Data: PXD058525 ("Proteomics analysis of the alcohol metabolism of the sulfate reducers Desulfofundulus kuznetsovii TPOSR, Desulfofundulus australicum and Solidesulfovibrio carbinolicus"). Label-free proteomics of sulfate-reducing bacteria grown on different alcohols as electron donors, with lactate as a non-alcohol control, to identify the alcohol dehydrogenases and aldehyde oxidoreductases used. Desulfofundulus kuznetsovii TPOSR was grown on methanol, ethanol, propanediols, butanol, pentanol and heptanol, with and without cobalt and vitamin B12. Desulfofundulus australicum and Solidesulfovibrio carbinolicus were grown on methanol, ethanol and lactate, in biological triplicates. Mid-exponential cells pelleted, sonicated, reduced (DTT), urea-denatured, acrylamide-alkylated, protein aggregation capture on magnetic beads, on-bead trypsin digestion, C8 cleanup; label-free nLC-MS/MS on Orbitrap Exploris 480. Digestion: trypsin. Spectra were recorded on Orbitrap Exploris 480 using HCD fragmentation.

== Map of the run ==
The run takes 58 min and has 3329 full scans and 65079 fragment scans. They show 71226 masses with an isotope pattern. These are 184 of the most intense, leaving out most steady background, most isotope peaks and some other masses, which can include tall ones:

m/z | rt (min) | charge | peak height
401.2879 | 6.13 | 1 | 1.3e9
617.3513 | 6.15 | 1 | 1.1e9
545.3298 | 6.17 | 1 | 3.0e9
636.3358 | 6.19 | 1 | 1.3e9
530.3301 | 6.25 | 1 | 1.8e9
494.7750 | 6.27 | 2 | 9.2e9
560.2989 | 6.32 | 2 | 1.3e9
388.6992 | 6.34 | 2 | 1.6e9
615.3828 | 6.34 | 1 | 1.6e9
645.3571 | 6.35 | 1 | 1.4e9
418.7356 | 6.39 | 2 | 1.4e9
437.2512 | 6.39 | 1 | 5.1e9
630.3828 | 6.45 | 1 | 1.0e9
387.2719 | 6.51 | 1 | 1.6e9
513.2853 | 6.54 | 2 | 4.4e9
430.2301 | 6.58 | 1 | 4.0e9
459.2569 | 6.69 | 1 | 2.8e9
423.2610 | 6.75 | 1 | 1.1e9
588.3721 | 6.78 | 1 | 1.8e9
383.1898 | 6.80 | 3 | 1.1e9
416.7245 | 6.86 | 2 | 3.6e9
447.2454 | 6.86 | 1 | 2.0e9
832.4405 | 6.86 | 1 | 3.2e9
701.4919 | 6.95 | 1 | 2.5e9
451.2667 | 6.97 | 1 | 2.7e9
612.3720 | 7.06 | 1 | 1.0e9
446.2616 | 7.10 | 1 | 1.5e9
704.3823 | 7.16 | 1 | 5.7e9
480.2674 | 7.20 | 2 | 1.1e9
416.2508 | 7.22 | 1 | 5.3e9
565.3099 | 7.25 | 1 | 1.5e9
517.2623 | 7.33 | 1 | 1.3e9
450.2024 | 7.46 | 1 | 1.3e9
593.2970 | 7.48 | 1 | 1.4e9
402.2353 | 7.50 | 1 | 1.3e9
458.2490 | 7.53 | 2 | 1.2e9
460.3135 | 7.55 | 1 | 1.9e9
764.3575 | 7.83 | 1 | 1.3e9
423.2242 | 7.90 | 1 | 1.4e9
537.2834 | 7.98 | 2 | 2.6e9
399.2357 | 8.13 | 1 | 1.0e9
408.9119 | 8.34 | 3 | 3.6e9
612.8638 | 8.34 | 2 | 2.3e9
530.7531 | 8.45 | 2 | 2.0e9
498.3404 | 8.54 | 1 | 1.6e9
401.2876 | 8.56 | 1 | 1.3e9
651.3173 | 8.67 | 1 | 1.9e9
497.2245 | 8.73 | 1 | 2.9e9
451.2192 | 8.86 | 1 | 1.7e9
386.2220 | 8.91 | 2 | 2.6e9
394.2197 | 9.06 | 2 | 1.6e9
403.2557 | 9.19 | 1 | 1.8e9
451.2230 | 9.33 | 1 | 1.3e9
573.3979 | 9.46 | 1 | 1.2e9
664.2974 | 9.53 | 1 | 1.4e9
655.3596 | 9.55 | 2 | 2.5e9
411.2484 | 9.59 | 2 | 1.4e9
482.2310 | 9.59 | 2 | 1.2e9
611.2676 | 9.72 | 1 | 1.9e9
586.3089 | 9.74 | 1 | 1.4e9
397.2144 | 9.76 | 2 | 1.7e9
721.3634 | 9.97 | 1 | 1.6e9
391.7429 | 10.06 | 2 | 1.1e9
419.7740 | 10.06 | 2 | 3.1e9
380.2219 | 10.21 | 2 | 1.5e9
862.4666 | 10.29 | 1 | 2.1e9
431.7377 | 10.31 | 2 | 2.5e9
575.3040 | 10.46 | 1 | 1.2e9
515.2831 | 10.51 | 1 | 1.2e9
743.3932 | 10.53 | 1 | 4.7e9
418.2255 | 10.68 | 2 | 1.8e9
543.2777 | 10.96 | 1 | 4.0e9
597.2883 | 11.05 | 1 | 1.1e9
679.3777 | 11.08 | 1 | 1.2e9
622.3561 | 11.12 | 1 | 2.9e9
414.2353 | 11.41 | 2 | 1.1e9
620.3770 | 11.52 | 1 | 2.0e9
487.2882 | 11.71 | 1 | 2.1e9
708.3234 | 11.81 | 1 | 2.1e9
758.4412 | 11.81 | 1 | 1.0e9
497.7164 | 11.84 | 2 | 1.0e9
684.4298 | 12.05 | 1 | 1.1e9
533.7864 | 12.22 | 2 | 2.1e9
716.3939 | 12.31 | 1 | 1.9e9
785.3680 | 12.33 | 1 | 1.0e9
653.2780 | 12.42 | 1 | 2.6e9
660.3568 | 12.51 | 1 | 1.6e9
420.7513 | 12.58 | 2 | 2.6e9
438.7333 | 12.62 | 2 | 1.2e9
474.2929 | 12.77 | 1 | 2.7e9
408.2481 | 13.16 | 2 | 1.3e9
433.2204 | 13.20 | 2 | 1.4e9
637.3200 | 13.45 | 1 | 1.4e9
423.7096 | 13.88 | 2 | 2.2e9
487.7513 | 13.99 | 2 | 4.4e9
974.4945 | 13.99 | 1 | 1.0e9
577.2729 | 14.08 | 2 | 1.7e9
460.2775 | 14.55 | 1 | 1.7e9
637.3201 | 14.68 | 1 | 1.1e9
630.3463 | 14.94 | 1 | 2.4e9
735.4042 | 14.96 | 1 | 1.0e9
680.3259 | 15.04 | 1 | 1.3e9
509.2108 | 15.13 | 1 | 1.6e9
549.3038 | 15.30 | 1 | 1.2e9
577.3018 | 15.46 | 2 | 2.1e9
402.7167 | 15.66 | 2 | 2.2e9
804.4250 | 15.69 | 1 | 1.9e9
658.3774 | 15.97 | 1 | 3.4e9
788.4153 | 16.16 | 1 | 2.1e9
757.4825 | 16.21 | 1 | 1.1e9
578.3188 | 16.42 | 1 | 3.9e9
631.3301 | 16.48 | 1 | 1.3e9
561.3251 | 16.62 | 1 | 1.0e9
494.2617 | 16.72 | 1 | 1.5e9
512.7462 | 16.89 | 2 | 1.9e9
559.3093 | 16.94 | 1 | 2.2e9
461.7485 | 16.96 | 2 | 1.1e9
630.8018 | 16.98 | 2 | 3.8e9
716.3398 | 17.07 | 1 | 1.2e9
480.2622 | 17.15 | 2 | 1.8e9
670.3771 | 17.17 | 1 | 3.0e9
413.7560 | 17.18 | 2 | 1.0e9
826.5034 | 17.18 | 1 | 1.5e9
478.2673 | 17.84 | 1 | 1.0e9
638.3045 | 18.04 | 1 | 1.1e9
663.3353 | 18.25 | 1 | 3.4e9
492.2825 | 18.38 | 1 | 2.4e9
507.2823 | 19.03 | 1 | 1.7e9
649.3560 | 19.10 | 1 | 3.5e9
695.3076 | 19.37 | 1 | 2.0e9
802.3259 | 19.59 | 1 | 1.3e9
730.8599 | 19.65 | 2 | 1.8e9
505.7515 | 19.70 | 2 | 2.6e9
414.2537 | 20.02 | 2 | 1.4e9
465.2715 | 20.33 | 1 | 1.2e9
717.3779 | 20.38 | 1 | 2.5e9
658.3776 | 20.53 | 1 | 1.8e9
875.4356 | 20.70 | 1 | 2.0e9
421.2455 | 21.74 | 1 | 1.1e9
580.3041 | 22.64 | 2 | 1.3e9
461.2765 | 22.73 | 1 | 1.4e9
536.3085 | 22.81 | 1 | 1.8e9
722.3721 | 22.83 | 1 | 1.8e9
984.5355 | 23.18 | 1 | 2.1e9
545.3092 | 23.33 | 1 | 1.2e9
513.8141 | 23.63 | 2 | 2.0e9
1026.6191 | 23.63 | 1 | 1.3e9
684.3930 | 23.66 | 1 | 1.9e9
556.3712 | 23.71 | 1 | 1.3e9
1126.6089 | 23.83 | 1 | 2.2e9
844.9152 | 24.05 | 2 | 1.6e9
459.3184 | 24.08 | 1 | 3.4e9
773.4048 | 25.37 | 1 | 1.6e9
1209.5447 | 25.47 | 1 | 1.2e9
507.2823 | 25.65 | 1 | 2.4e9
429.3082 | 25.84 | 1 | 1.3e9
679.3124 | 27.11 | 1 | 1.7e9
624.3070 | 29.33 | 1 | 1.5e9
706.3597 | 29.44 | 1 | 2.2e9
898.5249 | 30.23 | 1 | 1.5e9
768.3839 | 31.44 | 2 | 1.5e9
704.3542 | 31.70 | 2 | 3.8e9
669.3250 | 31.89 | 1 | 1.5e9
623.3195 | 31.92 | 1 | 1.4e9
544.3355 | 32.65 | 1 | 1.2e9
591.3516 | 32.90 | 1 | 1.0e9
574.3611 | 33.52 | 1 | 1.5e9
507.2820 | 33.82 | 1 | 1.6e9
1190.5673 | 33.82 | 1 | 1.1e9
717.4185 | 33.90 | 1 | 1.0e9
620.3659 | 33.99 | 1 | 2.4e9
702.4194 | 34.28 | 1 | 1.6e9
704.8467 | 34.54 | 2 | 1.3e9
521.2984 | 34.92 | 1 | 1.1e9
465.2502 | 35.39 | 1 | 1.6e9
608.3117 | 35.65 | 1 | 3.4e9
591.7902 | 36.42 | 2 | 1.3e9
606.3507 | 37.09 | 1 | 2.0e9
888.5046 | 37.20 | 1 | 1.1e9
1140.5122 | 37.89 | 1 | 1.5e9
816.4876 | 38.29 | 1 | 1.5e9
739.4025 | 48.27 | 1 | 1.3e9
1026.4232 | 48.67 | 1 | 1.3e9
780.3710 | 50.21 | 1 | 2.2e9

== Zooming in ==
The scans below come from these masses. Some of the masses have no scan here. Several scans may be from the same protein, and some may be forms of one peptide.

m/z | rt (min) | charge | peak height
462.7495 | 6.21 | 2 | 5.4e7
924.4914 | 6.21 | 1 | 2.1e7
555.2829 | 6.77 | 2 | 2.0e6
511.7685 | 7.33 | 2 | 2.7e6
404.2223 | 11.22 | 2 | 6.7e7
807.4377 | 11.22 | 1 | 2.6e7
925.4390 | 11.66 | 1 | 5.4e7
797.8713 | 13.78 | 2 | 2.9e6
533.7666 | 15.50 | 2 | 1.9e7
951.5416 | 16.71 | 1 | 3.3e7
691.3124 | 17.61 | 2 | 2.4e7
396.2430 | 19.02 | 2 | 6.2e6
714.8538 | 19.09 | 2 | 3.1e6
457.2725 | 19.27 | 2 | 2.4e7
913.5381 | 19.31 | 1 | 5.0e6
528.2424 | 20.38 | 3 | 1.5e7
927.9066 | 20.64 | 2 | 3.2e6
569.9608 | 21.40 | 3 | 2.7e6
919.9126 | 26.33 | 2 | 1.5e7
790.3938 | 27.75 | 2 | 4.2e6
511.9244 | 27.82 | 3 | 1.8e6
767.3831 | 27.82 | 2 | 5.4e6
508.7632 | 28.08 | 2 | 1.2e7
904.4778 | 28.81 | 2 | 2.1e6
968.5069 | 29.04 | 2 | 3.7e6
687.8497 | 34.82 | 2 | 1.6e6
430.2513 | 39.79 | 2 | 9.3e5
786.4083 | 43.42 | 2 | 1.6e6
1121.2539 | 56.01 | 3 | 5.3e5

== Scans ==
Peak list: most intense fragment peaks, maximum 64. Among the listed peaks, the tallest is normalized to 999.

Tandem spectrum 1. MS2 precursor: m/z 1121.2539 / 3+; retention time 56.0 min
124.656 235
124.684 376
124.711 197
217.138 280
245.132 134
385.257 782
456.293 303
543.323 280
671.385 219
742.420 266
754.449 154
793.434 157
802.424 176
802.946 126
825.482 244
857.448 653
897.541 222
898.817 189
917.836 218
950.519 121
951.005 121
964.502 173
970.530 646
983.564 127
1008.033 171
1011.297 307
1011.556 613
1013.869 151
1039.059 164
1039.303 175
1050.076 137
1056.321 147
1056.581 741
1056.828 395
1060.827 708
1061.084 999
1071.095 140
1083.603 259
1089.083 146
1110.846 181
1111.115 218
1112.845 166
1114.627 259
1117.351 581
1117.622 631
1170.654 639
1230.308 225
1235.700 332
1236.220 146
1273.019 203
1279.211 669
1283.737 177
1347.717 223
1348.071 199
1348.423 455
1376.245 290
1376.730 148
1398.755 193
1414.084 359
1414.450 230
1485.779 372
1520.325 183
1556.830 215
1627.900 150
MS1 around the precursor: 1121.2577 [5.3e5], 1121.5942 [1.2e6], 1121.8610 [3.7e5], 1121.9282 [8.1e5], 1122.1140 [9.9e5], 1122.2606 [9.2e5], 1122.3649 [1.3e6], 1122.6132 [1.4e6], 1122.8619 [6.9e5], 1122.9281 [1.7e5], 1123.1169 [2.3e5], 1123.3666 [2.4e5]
Fragment assignments: 385.26 y(3); 456.29 y(4); 543.32 y(5); 671.39 y(6); 742.42 y(7); 754.45 b(7); 793.43 b(15)-H2O++; 802.42 b(15)++; 825.48 b(8); 857.45 y(8); 970.53 y(9); 983.56 b(10); 1083.60 y(10); 1170.65 y(11); 1283.74 y(12); 1398.76 y(13); 1485.78 y(14); 1556.83 y(15)
Best match: GLDIQKVAGTWYSLAMAASDISLLDAQSAPLR, secure
Protein: Beta-lactoglobulin (LGB, P02754, Bos taurus), a common contaminant

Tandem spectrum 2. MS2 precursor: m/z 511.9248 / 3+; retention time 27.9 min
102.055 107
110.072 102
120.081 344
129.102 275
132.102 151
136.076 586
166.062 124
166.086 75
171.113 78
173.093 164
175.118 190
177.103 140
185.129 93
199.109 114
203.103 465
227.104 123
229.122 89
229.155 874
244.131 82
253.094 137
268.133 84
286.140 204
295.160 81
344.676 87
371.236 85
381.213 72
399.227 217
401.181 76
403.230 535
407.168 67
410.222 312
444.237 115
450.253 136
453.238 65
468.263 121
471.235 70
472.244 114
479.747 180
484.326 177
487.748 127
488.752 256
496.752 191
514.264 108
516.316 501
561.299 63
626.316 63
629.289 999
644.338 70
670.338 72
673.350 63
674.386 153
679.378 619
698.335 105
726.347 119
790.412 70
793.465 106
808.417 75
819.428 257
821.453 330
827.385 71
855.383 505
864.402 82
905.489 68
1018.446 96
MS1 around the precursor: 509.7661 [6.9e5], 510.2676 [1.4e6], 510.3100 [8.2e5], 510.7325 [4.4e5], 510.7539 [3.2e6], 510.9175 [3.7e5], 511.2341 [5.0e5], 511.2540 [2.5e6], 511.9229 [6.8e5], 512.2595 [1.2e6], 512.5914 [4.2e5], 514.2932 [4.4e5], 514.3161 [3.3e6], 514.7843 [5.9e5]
Fragment assignments: 102.06 immonium E; 136.08 immonium Y; 175.12 y(1); 401.18 b(3); 403.23 y(3); 444.24 y(7)-H2O++; 453.24 y(7)++; 514.26 b(4); 516.32 y(4); 629.29 b(5); 679.38 y(5); 726.35 b(6); 790.41 y(6)-H2O; 808.42 y(6); 827.39 a(7); 855.38 b(7); 905.49 y(7); 1018.45 b(8)
Best match: DREIDPEYLLDR, secure
Protein: PD-(D/E)XK nuclease family transposase (SAMN02745218_02221, A0A1M5BIG5, Desulfofundulus australicus)

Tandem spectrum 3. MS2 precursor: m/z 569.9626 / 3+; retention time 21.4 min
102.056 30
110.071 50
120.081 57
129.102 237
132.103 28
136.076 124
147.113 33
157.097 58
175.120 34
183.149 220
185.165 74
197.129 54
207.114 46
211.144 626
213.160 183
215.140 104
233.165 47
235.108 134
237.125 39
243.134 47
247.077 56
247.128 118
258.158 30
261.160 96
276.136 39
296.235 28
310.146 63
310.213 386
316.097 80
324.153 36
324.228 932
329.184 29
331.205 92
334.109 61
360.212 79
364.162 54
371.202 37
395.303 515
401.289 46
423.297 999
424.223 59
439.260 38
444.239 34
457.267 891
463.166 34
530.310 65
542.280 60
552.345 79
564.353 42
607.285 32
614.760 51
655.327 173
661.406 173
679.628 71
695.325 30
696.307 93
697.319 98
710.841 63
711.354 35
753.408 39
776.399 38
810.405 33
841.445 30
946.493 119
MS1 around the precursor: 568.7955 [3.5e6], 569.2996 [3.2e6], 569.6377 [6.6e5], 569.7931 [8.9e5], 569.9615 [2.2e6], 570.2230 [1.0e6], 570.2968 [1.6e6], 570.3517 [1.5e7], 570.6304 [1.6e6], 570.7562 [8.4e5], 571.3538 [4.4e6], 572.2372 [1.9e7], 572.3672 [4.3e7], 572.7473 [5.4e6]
Fragment assignments: 136.08 immonium Y; 175.12 y(1); 331.21 y(5)++; 401.29 y(3); 564.35 y(4); 661.41 y(5); 710.84 b(12)++
Best match: KNYPLDDSNPYIIR, uncertain
Protein: Molybdopterin oxidoreductase Fe4S4 domain-containing protein (SAMN02745218_01097, A0A1M4XHB4, Desulfofundulus australicus), if the peptide is right

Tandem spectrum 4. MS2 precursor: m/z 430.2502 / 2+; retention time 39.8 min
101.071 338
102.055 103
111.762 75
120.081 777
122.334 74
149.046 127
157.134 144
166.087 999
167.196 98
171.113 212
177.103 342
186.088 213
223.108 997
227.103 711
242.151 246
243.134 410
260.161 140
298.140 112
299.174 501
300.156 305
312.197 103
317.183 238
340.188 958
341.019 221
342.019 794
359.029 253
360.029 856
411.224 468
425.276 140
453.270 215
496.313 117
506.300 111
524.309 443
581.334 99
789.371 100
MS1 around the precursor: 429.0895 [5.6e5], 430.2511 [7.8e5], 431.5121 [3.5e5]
Fragment assignments: none
Best match: unidentified

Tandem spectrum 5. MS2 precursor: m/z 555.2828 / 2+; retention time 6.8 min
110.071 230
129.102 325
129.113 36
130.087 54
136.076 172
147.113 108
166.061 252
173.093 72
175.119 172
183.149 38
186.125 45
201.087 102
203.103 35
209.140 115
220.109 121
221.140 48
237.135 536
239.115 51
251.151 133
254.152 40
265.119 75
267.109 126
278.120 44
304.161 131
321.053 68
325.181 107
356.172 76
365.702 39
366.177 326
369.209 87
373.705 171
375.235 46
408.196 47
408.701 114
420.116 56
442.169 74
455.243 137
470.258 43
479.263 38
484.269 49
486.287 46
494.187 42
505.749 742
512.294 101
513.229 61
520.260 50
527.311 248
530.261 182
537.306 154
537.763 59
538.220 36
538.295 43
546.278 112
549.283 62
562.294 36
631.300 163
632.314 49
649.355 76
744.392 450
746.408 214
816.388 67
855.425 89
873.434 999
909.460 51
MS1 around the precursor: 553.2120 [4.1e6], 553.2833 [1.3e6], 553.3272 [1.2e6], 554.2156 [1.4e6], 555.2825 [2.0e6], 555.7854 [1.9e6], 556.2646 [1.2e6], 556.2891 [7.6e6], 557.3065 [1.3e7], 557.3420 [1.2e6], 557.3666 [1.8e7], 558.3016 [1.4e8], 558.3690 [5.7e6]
Fragment assignments: 110.07 immonium H; 129.11 immonium R; 175.12 y(1); 209.14 a(2); 237.14 b(2); 239.12 int HE-CO; 267.11 int HE; 304.16 y(2); 366.18 b(3); 479.26 b(4); 505.75 y(8)++; 513.23 y(4)-NH3; 530.26 y(4); 546.28 parent-H2O++; 562.29 b(5)-H2O; 631.30 y(5); 744.39 y(6); 855.43 y(7)-H2O; 873.43 y(7)
Best match: VHELTPEER, secure
Protein: C4-dicarboxylate-binding protein DctP (SAMN02745219_01625, A0A1M6G534, Desulfofundulus thermosubterraneus)

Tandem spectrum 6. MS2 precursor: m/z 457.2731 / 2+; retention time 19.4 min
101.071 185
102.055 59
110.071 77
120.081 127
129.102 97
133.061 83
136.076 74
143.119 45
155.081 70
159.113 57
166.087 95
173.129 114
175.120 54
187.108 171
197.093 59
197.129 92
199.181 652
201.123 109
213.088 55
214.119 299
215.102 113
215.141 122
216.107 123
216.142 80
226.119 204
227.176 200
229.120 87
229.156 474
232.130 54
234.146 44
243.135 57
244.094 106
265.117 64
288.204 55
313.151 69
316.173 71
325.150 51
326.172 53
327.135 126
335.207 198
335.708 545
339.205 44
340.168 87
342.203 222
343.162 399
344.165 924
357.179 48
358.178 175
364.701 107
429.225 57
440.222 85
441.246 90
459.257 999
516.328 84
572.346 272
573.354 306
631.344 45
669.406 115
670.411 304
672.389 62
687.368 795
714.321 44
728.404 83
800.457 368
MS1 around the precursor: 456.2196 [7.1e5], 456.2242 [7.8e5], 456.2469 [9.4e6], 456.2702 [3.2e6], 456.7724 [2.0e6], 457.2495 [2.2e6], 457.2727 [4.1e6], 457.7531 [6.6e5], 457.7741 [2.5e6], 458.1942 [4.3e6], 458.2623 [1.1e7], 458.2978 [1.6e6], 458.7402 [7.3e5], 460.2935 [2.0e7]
Fragment assignments: 129.10 y(1)-H2O; 199.18 a(2); 226.12 int PGA; 227.18 b(2); 234.15 y(2); 313.15 int PGAS; 326.17 int DIP; 339.21 int IPGA; 342.20 b(3); 441.25 y(5)-H2O; 459.26 y(5); 572.35 y(6); 687.37 y(7); 800.46 y(8)
Best match: LLDIPGASK, probable
Protein: Prismane/CO dehydrogenase family protein (SAMN02745219_00170, A0A1M6AJH9, Desulfofundulus thermosubterraneus)

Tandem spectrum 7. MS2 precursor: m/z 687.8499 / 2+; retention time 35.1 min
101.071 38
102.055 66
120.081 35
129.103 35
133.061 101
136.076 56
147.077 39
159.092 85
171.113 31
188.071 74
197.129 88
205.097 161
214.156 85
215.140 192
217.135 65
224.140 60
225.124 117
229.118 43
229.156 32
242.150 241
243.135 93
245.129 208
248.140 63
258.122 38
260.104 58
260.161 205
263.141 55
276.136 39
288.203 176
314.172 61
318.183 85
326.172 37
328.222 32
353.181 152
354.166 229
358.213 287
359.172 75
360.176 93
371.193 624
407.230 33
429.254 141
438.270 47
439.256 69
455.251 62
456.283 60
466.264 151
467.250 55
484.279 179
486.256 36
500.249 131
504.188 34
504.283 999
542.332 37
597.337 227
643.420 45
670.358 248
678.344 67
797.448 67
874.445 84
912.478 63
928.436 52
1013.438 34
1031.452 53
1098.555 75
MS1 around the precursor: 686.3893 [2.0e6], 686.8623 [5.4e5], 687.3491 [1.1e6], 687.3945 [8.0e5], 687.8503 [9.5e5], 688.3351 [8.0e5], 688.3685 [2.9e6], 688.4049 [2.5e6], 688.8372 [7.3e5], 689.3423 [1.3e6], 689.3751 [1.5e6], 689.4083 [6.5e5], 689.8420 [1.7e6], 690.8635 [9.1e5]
Fragment assignments: 101.07 a(1); 120.08 immonium F; 159.09 immonium W; 248.14 a(2); 258.12 b(2)-H2O; 276.14 b(2); 288.20 y(2); 597.34 y(5); 678.34 parent-H2O++; 797.45 y(7); 912.48 y(8); 1098.56 y(9)
Best match: QFWDSLPPDIR as its M+1 isotope, favoured
Protein: C4-dicarboxylate-binding protein DctP (SAMN02745219_01625, A0A1M6G534, Desulfofundulus thermosubterraneus), if the peptide is right

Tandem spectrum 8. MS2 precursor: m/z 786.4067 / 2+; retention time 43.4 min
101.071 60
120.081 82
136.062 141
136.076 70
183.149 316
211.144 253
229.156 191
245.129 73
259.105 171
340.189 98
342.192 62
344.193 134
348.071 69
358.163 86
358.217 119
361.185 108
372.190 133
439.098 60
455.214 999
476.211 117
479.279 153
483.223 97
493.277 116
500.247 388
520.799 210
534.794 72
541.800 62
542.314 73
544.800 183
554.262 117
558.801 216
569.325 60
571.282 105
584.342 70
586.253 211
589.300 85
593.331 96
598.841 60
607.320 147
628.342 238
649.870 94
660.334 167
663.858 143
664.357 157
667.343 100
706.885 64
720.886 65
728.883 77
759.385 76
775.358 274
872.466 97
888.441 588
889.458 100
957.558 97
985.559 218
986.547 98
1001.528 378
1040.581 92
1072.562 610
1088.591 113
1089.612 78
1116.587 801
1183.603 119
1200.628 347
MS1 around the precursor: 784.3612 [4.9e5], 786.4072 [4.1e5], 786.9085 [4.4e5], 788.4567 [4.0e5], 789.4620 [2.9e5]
Fragment assignments: 101.07 immonium Q; 259.11 b(3); 344.19 a(4); 358.16 int IDE; 361.19 y(3); 372.19 b(4); 476.21 y(4); 483.22 b(5)-NH3; 500.25 b(5); 554.26 b(6)-NH3; 571.28 b(6); 589.30 y(5); 660.33 y(6); 667.34 b(7)-NH3; 775.36 y(7); 888.44 y(8); 1001.53 y(9); 1072.56 y(10); 1183.60 y(11)-NH3; 1200.63 y(11)
Best match: GSNLQAILDAIDEGR, secure
Protein: Phosphoribosylglycinamide formyltransferase (purN, A0A1M6IVC9, Desulfofundulus thermosubterraneus)

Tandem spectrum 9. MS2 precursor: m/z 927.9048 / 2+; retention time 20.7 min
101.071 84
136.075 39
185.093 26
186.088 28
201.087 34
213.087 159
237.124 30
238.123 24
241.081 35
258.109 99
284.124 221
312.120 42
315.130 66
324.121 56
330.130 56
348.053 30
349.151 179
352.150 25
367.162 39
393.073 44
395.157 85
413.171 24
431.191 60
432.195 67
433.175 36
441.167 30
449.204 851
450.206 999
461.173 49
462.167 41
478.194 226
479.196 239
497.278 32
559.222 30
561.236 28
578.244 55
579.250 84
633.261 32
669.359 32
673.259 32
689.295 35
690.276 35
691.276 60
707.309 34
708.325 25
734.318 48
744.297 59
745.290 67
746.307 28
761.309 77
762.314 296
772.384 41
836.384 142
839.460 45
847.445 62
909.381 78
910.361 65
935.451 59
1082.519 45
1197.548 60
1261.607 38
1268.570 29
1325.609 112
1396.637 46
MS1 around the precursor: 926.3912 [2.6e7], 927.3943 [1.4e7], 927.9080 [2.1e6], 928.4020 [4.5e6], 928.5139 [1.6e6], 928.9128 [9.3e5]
Fragment assignments: 201.09 b(2); 312.12 b(3)-H2O; 330.13 b(3); 441.17 b(4)-H2O; 708.33 y(6); 772.38 y(8)-CH4SO; 836.38 y(8); 935.45 y(9); 1082.52 y(10); 1197.55 y(11); 1261.61 y(13)-CH4SO; 1325.61 y(13); 1396.64 y(14)
Best match: EAEEAGADFVGAEDM[Oxidation]VAK, probable
Protein: Large ribosomal subunit protein uL1 (rplA, A0A1M4YWF2, Desulfofundulus australicus)

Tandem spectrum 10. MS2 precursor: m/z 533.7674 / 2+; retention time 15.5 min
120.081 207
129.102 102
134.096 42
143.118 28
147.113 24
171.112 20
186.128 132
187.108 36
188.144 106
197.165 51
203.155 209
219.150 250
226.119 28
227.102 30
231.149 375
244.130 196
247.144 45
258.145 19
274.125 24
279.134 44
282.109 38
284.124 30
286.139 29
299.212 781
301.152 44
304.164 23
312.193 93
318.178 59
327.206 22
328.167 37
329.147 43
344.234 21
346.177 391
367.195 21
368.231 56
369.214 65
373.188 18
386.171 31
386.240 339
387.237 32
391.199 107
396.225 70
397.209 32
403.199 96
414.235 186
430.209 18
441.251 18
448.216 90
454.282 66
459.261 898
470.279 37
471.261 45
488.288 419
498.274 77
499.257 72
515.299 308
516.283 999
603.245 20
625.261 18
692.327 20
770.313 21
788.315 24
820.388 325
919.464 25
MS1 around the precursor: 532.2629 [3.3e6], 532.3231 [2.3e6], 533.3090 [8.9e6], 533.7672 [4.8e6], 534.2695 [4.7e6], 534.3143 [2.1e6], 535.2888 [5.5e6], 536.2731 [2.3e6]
Fragment assignments: 120.08 immonium F; 129.10 y(1)-H2O; 147.11 y(1); 219.15 a(2); 247.14 b(2); 304.16 b(3); 692.33 y(6); 820.39 y(8); 919.46 y(9)
Best match: FVGAEDMVAK, uncertain
Protein: Large ribosomal subunit protein uL1 (rplA, A0A1M4YWF2, Desulfofundulus australicus), if the peptide is right

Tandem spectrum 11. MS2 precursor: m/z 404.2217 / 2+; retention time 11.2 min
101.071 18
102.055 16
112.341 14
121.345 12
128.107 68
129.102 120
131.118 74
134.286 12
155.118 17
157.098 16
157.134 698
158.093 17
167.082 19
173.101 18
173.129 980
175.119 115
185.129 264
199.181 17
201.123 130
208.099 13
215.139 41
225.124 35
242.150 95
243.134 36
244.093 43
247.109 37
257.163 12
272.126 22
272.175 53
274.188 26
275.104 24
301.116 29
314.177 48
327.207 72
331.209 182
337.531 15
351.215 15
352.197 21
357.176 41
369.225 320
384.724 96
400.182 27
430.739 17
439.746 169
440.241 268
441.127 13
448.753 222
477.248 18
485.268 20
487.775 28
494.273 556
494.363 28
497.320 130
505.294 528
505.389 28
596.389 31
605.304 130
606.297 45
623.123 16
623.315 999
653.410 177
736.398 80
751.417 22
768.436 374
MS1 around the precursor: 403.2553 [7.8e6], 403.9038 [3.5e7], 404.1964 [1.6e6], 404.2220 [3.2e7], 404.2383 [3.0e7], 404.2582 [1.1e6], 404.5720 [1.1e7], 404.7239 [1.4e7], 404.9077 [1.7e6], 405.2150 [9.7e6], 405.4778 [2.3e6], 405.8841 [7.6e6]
Fragment assignments: 102.06 immonium E; 129.10 int GV-CO; 157.10 int GV; 157.13 a(2); 158.09 y(1)-NH3; 175.12 y(1); 185.13 b(2); 215.14 int LE-CO; 225.12 int LE-H2O; 243.13 int LE; 257.16 y(2)-NH3; 274.19 y(2); 331.21 y(3); 477.25 y(4)-NH3; 494.27 y(4); 605.30 y(5)-H2O; 623.32 y(5); 736.40 y(6)
Best match: ALEYGVR, secure
Protein: Phosphoribosylglycinamide formyltransferase (purN, A0A1M6IVC9, Desulfofundulus thermosubterraneus)

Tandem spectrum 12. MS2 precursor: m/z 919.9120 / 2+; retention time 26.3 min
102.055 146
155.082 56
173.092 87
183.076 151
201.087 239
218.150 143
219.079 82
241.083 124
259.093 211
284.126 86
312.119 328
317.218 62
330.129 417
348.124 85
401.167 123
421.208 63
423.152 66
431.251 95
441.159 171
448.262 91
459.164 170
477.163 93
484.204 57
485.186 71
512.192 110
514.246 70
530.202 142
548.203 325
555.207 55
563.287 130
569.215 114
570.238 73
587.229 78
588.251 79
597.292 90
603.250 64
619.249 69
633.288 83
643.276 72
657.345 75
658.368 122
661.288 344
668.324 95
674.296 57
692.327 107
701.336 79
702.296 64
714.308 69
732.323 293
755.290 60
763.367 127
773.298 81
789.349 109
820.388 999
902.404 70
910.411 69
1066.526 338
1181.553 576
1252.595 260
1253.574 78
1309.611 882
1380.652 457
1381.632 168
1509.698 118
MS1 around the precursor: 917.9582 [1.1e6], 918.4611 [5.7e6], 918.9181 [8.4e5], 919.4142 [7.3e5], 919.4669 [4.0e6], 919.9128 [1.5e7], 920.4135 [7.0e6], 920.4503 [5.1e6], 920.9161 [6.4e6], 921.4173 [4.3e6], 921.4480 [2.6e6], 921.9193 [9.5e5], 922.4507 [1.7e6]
Against scan 9, the neutral mass is about 15.99 Da lighter. The peaks in common include that scan's b(2) and b(3). Shifted by that mass: scan 9's y(6) to 692.33, y(8) to 820.39, y(10) to 1066.53, y(11) to 1181.55, y(13) to 1309.61.
Fragment assignments: 102.06 a(1); 173.09 a(2); 183.08 b(2)-H2O; 201.09 b(2); 218.15 y(2); 241.08 int EE-H2O; 259.09 int EE; 312.12 b(3)-H2O; 317.22 y(3); 330.13 b(3); 401.17 int AEEA; 441.16 b(4)-H2O; 448.26 y(4); 512.19 b(5)-H2O; 530.20 b(5); 563.29 y(5); 569.22 b(6)-H2O; 587.23 b(6); 692.33 y(6); 755.29 b(8)-H2O; 763.37 y(7); 773.30 b(8); 820.39 y(8); 1066.53 y(10); 1181.55 y(11); 1252.60 y(12); 1309.61 y(13); 1380.65 y(14); 1509.70 y(15)
Best match: EAEEAGADFVGAEDMVAK, secure
Protein: Large ribosomal subunit protein uL1 (rplA, A0A1M4YWF2, Desulfofundulus australicus)

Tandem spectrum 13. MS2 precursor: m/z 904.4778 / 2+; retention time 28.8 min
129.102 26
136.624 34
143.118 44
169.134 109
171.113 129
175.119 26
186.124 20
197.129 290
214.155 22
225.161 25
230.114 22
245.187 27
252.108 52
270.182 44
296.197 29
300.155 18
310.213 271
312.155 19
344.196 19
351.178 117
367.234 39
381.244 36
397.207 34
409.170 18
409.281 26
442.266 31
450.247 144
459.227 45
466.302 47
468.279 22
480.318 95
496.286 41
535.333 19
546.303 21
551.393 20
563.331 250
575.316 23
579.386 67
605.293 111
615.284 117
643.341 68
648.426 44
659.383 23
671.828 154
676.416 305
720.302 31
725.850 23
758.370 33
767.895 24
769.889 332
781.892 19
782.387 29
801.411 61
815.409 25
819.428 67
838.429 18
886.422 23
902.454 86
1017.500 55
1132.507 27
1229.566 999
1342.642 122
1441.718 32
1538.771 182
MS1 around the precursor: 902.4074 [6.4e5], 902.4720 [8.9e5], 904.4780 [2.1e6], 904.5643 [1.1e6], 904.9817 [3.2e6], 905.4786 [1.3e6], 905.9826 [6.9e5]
Fragment assignments: 143.12 a(2); 169.13 int VP-CO; 171.11 b(2); 175.12 y(1); 197.13 int VP; 270.18 b(3); 296.20 int VVP; 300.16 int LAD; 310.21 int PVL; 367.23 b(4); 409.28 int VPVL; 466.30 b(5); 551.39 a(6); 575.32 y(5); 579.39 b(6); 615.28 y(11)++; 671.83 y(12)++; 769.89 y(14)++; 801.41 y(7); 819.43 y(15)++; 902.45 y(8); 1132.51 y(10); 1229.57 y(11); 1342.64 y(12); 1441.72 y(13); 1538.77 y(14)
Best match: AVVPVLPDDTPETLADR, secure
Protein: Phosphoribosylglycinamide formyltransferase (purN, A0A1M6IVC9, Desulfofundulus thermosubterraneus)

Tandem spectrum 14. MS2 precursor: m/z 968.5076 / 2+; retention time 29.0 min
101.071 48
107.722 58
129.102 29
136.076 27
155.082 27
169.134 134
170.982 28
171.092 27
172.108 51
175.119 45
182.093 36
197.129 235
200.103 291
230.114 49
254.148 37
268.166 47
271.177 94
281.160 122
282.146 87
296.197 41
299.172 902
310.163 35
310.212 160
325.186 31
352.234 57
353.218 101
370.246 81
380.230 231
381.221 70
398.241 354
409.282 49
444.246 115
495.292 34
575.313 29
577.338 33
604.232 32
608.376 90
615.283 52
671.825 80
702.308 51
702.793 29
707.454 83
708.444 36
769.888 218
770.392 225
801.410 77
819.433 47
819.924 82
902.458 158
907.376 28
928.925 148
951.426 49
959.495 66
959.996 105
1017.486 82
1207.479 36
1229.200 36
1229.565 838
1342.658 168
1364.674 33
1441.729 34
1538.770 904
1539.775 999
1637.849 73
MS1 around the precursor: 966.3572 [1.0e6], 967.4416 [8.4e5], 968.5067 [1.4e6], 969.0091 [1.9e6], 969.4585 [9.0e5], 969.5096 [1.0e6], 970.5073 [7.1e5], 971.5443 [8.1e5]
Against scan 13, this peptide measures about 128.06 Da heavier. Recurring here: scan 13's y(8), y(11), y(11)++, y(12), y(12)++, y(13), y(14) and y(14)++. Moved by the same mass: that scan's b(2) to 299.17 (b(3) here), b(3) to 398.24 (b(4) here), b(4) to 495.29 (b(5) here).
Fragment assignments: 101.07 a(1); 169.13 int VP-CO; 172.11 a(2); 175.12 y(1); 182.09 b(2)-H2O; 197.13 int VP; 200.10 b(2); 271.18 a(3); 281.16 b(3)-H2O; 282.15 b(3)-NH3; 296.20 int VVP; 299.17 b(3); 310.21 int PVL; 370.25 a(4); 380.23 b(4)-H2O; 398.24 b(4); 409.28 int VPVL; 495.29 b(5); 575.31 y(5); 577.34 b(6)-NH3; 615.28 y(11)++; 671.83 y(12)++; 769.89 y(14)++; 770.39 y(14)++ isotope; 801.41 y(7); 902.46 y(8); 959.50 parent-H2O++; 960.00 parent-NH3++; 1017.49 y(9); 1229.57 y(11); 1342.66 y(12); 1441.73 y(13); 1538.77 y(14); 1539.78 y(14) isotope; 1637.85 y(15)
Best match: QAVVPVLPDDTPETLADR, secure
Protein: Phosphoribosylglycinamide formyltransferase (purN, A0A1M6IVC9, Desulfofundulus thermosubterraneus)

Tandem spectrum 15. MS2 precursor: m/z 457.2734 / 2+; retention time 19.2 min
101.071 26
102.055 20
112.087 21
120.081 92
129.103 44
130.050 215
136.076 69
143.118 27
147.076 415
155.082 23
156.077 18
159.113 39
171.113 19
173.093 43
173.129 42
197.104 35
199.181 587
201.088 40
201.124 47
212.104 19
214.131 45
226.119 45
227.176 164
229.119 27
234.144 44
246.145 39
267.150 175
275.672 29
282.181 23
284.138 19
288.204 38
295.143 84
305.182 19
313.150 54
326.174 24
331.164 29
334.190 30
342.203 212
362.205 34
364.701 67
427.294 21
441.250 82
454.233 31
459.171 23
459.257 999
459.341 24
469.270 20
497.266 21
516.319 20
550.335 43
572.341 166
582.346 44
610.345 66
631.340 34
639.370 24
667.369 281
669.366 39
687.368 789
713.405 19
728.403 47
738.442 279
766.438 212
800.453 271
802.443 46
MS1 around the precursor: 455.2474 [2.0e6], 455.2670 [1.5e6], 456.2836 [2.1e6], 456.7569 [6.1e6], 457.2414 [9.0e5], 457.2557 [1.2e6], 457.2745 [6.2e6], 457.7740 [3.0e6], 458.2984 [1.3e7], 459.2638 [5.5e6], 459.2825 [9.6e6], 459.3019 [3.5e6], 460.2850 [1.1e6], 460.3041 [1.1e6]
The same precursor as scan 6 and at about the same time. The peaks in common include that scan's b(2), b(3), y(2), y(5), y(6), y(7) and y(8).
Fragment assignments: 129.10 y(1)-H2O; 155.08 int PG; 173.09 y(4)-NH3++; 199.18 a(2); 201.12 int LD-CO; 226.12 int PGA; 227.18 b(2); 229.12 int LD; 234.14 y(2); 305.18 y(3); 313.15 int PGAS; 326.17 int DIP; 342.20 b(3); 362.21 y(4); 441.25 y(5)-H2O; 459.26 y(5); 572.34 y(6); 687.37 y(7); 800.45 y(8)
Best match: LLDIPGASK, secure
Protein: Prismane/CO dehydrogenase family protein (SAMN02745219_00170, A0A1M6AJH9, Desulfofundulus thermosubterraneus)

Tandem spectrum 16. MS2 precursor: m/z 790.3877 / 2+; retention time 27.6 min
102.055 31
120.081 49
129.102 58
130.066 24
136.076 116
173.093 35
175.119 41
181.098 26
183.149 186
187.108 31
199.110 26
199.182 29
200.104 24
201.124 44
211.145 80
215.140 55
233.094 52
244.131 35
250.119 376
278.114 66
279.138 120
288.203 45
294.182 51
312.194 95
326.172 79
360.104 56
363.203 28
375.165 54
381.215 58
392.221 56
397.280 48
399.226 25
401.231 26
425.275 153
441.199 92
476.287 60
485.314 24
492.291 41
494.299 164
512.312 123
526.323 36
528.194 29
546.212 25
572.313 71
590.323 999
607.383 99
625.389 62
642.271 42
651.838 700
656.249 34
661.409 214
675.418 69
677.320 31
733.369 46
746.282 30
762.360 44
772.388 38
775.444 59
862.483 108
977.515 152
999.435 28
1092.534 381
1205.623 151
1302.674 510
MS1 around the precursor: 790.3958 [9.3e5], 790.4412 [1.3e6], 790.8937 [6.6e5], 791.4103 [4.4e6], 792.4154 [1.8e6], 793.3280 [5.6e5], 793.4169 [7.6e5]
Fragment assignments: 136.08 immonium Y; 175.12 y(1); 183.15 int PL-CO; 211.15 int PL; 250.12 a(2); 278.11 b(2); 288.20 y(2); 326.17 int PLD; 375.17 b(3); 441.20 int PLDD; 642.27 int PLDDSN; 651.84 y(11)++; 661.41 y(5); 733.37 y(12)++; 775.44 y(6); 862.48 y(7); 977.52 y(8); 1092.53 y(9); 1205.62 y(10); 1302.67 y(11)
Best match: NYPLDDSNPYIIR, probable
Protein: Molybdopterin oxidoreductase Fe4S4 domain-containing protein (SAMN02745218_01097, A0A1M4XHB4, Desulfofundulus australicus)

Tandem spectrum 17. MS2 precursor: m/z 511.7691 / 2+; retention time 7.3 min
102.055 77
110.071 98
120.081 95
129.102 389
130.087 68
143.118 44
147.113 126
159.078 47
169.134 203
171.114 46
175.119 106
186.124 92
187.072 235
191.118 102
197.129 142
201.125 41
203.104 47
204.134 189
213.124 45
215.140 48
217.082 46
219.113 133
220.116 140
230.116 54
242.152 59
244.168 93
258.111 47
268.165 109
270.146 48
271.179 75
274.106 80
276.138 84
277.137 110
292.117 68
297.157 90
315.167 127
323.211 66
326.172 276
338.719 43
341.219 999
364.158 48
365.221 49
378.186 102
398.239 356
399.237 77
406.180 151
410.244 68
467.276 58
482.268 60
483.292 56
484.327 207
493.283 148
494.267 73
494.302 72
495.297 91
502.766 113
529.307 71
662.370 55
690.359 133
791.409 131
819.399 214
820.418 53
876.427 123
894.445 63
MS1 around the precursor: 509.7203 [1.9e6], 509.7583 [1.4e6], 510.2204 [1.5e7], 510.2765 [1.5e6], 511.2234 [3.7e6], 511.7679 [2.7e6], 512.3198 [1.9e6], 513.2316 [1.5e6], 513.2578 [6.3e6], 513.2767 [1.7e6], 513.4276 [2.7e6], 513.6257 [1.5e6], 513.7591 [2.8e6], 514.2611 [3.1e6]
Fragment assignments: 102.06 immonium E; 120.08 immonium F; 129.10 y(1)-H2O; 130.09 y(1)-NH3; 147.11 y(1); 186.12 y(2)-H2O; 204.13 y(2); 315.17 y(3)-H2O; 502.77 parent-H2O++; 690.36 b(6); 791.41 a(7); 819.40 b(7); 876.43 b(8)
Best match: RIFGSEEGK, favoured
Protein: PD-(D/E)XK nuclease family transposase (SAMN02745218_02221, A0A1M5BIG5, Desulfofundulus australicus), if the peptide is right

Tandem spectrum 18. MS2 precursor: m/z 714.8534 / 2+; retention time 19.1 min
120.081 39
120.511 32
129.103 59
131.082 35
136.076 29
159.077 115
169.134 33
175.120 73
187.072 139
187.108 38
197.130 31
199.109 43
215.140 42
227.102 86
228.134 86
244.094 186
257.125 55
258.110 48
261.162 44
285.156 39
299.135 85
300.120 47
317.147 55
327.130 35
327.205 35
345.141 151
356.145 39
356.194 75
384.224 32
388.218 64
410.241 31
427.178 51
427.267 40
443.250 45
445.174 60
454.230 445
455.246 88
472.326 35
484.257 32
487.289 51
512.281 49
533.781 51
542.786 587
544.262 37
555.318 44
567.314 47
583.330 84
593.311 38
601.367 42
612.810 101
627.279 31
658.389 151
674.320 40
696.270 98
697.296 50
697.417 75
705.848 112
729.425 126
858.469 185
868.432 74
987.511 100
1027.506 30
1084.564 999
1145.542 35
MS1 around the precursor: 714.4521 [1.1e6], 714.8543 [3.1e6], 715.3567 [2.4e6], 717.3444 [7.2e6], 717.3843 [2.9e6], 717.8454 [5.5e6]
Fragment assignments: 159.08 a(2); 175.12 y(1); 187.07 b(2); 199.11 int TP; 227.10 int PE; 244.09 b(3); 258.11 int EAG; 317.15 a(4); 327.13 b(4)-H2O; 345.14 b(4); 356.15 int PEE; 472.33 y(4); 533.78 y(10)-H2O++; 542.79 y(10)++; 593.31 y(11)++; 601.37 y(5); 612.81 y(12)-H2O++; 658.39 y(6); 705.85 parent-H2O++; 729.43 y(7); 858.47 y(8); 987.51 y(9); 1084.56 y(10)
Best match: DAGTPEEAGEIIAR, secure
Protein: PD-(D/E)XK nuclease family transposase (SAMN02745218_02221, A0A1M5BIG5, Desulfofundulus australicus)

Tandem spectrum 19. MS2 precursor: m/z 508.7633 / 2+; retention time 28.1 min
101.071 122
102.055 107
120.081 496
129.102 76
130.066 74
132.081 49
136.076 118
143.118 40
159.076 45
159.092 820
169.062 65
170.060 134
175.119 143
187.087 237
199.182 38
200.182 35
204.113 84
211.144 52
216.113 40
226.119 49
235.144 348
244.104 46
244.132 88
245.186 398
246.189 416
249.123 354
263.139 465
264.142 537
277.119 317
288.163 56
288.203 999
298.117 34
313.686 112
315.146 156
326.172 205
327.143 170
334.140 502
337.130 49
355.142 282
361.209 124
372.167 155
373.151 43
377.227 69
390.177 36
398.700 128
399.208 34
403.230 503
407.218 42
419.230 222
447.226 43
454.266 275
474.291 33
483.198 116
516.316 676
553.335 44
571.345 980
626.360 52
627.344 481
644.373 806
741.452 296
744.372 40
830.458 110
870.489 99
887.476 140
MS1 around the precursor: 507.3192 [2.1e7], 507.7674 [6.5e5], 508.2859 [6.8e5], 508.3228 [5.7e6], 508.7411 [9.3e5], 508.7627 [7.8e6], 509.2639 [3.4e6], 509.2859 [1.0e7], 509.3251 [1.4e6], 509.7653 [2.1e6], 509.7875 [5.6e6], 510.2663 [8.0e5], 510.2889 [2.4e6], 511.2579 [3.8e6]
Fragment assignments: 101.07 immonium Q; 102.06 a(1); 159.08 a(2); 159.09 immonium W; 169.06 b(2)-H2O; 175.12 y(1); 288.20 y(2); 313.69 y(5)-H2O++; 355.14 b(3)-H2O; 372.17 int GWQ; 373.15 b(3); 403.23 y(3); 407.22 y(6)-NH3++; 483.20 b(4)-H2O; 516.32 y(4); 626.36 y(5)-H2O; 627.34 y(5)-NH3; 644.37 y(5); 830.46 y(6); 887.48 y(7)
Best match: EGWQLDIR, secure
Protein: GMP synthase-Glutamine amidotransferase (SAMN02745219_01206, A0A1M6EI93, Desulfofundulus thermosubterraneus)

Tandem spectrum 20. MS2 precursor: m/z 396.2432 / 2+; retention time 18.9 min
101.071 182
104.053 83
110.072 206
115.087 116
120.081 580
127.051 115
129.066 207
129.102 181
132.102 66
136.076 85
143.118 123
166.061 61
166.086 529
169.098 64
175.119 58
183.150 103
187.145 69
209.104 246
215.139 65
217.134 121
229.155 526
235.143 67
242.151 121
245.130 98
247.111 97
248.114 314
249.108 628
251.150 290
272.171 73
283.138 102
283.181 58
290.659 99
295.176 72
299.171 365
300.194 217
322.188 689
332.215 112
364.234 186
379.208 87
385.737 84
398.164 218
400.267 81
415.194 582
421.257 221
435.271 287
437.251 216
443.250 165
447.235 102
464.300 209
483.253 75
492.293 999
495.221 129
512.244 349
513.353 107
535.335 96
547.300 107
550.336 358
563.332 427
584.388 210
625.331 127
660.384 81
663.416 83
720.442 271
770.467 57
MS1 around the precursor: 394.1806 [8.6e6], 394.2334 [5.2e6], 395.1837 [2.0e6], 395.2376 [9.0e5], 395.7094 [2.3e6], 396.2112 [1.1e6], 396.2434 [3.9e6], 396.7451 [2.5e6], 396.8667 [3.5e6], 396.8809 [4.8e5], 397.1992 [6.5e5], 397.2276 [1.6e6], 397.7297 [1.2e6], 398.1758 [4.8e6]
Fragment assignments: 101.07 a(2); 110.07 immonium H; 129.07 b(2); 132.10 y(1); 229.16 y(2); 242.15 b(3); 300.19 y(3); 322.19 int IHA; 332.22 y(6)++; 364.23 int IIH; 421.26 int GIIH; 435.27 int IIHA; 437.25 y(4); 464.30 a(5); 492.29 b(5); 535.34 a(6); 550.34 y(5); 563.33 b(6); 660.38 b(7); 663.42 y(6); 720.44 y(7)
Best match: AGIIHAPI, secure
Protein: Large ribosomal subunit protein uL1 (rplA, A0A1M4YWF2, Desulfofundulus australicus)

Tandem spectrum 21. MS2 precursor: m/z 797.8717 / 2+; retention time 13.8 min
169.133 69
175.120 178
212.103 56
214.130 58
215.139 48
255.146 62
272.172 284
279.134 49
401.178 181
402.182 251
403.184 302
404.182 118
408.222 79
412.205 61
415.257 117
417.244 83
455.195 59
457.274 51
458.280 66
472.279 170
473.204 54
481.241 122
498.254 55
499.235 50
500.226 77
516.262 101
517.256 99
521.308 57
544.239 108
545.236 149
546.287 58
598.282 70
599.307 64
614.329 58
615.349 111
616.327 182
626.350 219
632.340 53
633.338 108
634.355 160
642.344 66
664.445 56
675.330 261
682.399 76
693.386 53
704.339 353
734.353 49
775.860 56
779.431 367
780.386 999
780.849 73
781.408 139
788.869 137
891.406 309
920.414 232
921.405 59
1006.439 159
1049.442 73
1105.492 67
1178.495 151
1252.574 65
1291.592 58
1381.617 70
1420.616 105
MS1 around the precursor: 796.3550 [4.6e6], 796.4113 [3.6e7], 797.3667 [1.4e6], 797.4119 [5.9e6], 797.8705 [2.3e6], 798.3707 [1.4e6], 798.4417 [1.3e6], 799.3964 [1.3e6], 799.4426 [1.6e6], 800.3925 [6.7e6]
Fragment assignments: 175.12 y(1); 214.13 b(2); 417.24 y(3); 544.24 y(9)-H2O++; 546.29 y(4); 675.33 y(5); 704.34 b(6); 788.87 parent-H2O++; 891.41 y(7); 920.41 b(8); 1006.44 y(8); 1049.44 b(9); 1105.49 y(9); 1178.50 b(10); 1252.57 y(10); 1291.59 b(11); 1381.62 y(11); 1420.62 b(12)
Best match: GREFVDTDEEIER, secure
Protein: Shikimate kinase (aroK, A0A1M6GF53, Desulfofundulus thermosubterraneus)

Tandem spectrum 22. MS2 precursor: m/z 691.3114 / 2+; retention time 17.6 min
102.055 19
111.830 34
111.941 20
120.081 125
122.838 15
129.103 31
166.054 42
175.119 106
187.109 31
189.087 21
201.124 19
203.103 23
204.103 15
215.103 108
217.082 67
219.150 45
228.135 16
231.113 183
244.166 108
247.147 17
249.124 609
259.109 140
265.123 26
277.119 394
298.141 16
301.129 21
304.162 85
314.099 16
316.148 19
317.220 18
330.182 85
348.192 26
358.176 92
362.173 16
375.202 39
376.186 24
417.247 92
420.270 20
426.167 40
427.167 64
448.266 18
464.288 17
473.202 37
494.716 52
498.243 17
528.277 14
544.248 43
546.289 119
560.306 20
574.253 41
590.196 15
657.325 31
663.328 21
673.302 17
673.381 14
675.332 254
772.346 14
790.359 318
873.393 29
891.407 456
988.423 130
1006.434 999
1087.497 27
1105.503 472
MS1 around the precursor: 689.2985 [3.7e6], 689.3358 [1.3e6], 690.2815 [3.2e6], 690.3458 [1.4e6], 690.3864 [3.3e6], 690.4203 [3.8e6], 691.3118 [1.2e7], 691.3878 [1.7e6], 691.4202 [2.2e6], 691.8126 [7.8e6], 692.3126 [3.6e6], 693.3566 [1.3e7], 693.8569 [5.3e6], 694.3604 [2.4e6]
Against scan 21, this peptide measures about 213.12 Da lighter. Recurring here: scan 21's y(1), y(3), y(4), y(5), y(7), y(8) and y(9).
Fragment assignments: 102.06 a(1); 120.08 immonium F; 175.12 y(1); 187.11 int VD-CO; 189.09 int DT-CO; 215.10 int VD; 217.08 int DT; 219.15 int FV-CO; 247.15 int FV; 249.12 a(2); 259.11 b(2)-H2O; 277.12 b(2); 304.16 y(2); 348.19 a(3); 358.18 b(3)-H2O; 362.17 int FVD; 376.19 b(3); 417.25 y(3); 473.20 b(4)-H2O; 494.72 y(8)-H2O++; 528.28 y(4)-H2O; 544.25 y(9)-H2O++; 546.29 y(4); 574.25 b(5)-H2O; 657.33 y(5)-H2O; 675.33 y(5); 772.35 y(6)-H2O; 790.36 y(6); 873.39 y(7)-H2O; 891.41 y(7); 988.42 y(8)-H2O; 1006.43 y(8); 1087.50 y(9)-H2O; 1105.50 y(9)
Best match: EFVDTDEEIER, secure
Protein: Shikimate kinase (aroK, A0A1M6GF53, Desulfofundulus thermosubterraneus)

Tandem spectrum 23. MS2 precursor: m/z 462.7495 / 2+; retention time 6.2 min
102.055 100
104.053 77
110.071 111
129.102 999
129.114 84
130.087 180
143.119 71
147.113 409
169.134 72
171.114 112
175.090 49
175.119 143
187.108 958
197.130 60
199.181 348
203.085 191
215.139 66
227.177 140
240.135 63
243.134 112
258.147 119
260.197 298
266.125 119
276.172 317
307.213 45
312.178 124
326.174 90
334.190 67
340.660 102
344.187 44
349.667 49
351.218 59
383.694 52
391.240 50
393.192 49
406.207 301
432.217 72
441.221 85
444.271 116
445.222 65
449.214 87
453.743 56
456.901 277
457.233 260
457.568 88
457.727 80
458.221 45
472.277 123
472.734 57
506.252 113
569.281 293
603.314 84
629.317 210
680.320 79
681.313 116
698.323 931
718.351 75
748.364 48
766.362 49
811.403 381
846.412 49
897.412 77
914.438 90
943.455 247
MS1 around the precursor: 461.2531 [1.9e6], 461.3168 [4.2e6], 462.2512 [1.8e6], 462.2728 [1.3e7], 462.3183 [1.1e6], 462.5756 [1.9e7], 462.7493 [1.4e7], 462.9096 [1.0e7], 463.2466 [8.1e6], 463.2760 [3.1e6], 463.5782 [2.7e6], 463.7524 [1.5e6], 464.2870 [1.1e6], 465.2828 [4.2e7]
Fragment assignments: 102.06 immonium E; 110.07 immonium H; 129.11 immonium R; 175.12 y(1); 199.18 a(2); 227.18 b(2); 312.18 y(2); 340.66 y(5)-H2O++; 349.67 y(5)++; 406.21 y(6)++; 441.22 y(3); 453.74 parent-H2O++; 569.28 y(4); 698.32 y(5); 811.40 y(6)
Best match: ILEQEHR, secure
Protein: Phosphoribosylglycinamide formyltransferase (purN, A0A1M6IVC9, Desulfofundulus thermosubterraneus)

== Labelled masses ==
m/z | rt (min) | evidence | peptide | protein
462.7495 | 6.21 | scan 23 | ILEQEHR | purN
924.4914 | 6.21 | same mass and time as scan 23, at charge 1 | ILEQEHR | purN
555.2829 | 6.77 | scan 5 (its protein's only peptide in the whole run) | VHELTPEER | C4-dicarboxylate-binding protein DctP (A0A1M6G534) (rests on one peptide)
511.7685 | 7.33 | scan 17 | RIFGSEEGK (uncertain) | PD-(D/E)XK nuclease family transposase (A0A1M5BIG5), if the peptide is right
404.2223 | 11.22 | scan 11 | ALEYGVR | purN
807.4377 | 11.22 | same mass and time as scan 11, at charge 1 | ALEYGVR | purN
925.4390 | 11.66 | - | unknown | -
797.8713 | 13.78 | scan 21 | GREFVDTDEEIER | aroK
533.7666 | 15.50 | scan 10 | FVGAEDMVAK (uncertain) | rplA, if the peptide is right
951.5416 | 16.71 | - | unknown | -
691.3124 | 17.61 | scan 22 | EFVDTDEEIER | aroK
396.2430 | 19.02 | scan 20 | AGIIHAPI | rplA
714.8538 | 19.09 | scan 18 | DAGTPEEAGEIIAR | PD-(D/E)XK nuclease family transposase (A0A1M5BIG5)
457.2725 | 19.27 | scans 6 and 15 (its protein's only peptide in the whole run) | LLDIPGASK | Prismane/CO dehydrogenase family protein (A0A1M6AJH9) (rests on one peptide)
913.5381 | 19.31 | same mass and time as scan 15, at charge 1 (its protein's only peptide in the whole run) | LLDIPGASK | Prismane/CO dehydrogenase family protein (A0A1M6AJH9) (rests on one peptide)
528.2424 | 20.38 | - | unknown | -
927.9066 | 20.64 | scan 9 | EAEEAGADFVGAEDM[Oxidation]VAK | rplA
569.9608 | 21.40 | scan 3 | KNYPLDDSNPYIIR (uncertain) | Molybdopterin oxidoreductase Fe4S4 domain-containing protein (A0A1M4XHB4), if the peptide is right
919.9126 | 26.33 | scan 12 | EAEEAGADFVGAEDMVAK | rplA
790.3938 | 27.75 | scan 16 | NYPLDDSNPYIIR | Molybdopterin oxidoreductase Fe4S4 domain-containing protein (A0A1M4XHB4)
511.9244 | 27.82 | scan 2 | DREIDPEYLLDR | PD-(D/E)XK nuclease family transposase (A0A1M5BIG5)
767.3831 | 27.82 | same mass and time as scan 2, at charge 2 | DREIDPEYLLDR | PD-(D/E)XK nuclease family transposase (A0A1M5BIG5)
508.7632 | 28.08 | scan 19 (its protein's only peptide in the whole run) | EGWQLDIR | GMP synthase-Glutamine amidotransferase (A0A1M6EI93) (rests on one peptide)
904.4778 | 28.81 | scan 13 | AVVPVLPDDTPETLADR | purN
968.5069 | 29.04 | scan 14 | QAVVPVLPDDTPETLADR | purN
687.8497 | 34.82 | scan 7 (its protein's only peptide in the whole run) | QFWDSLPPDIR as its M+1 isotope (uncertain) | C4-dicarboxylate-binding protein DctP (A0A1M6G534), if the peptide is right (rests on one peptide)
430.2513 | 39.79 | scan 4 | unknown | -
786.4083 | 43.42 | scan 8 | GSNLQAILDAIDEGR | purN
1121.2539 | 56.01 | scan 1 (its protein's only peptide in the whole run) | GLDIQKVAGTWYSLAMAASDISLLDAQSAPLR | LGB of Bos taurus, a contaminant (rests on one peptide)

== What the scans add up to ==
- Scans 2 and 18: 2 peptides of PD-(D/E)XK nuclease family transposase (SAMN02745218_02221, A0A1M5BIG5, Desulfofundulus australicus). These scans cover residues 48-59 and 284-297 of its 301 residues. Scan 17 may belong here too.
- Scans 8, 11, 13, 14 and 23: 5 peptides of Phosphoribosylglycinamide formyltransferase (purN, A0A1M6IVC9, Desulfofundulus thermosubterraneus). These scans cover residues 14-28, 127-133 and 154-178 of its 204 residues.
- Scans 9, 12 and 20: 2 peptides of Large ribosomal subunit protein uL1 (rplA, A0A1M4YWF2, Desulfofundulus australicus). These scans cover residues 86-103 and 169-176 of its 232 residues. Scan 10 may belong here too.
- Scans 21 and 22: 2 peptides of Shikimate kinase (aroK, A0A1M6GF53, Desulfofundulus thermosubterraneus). These scans cover residues 26-38 of its 172 residues.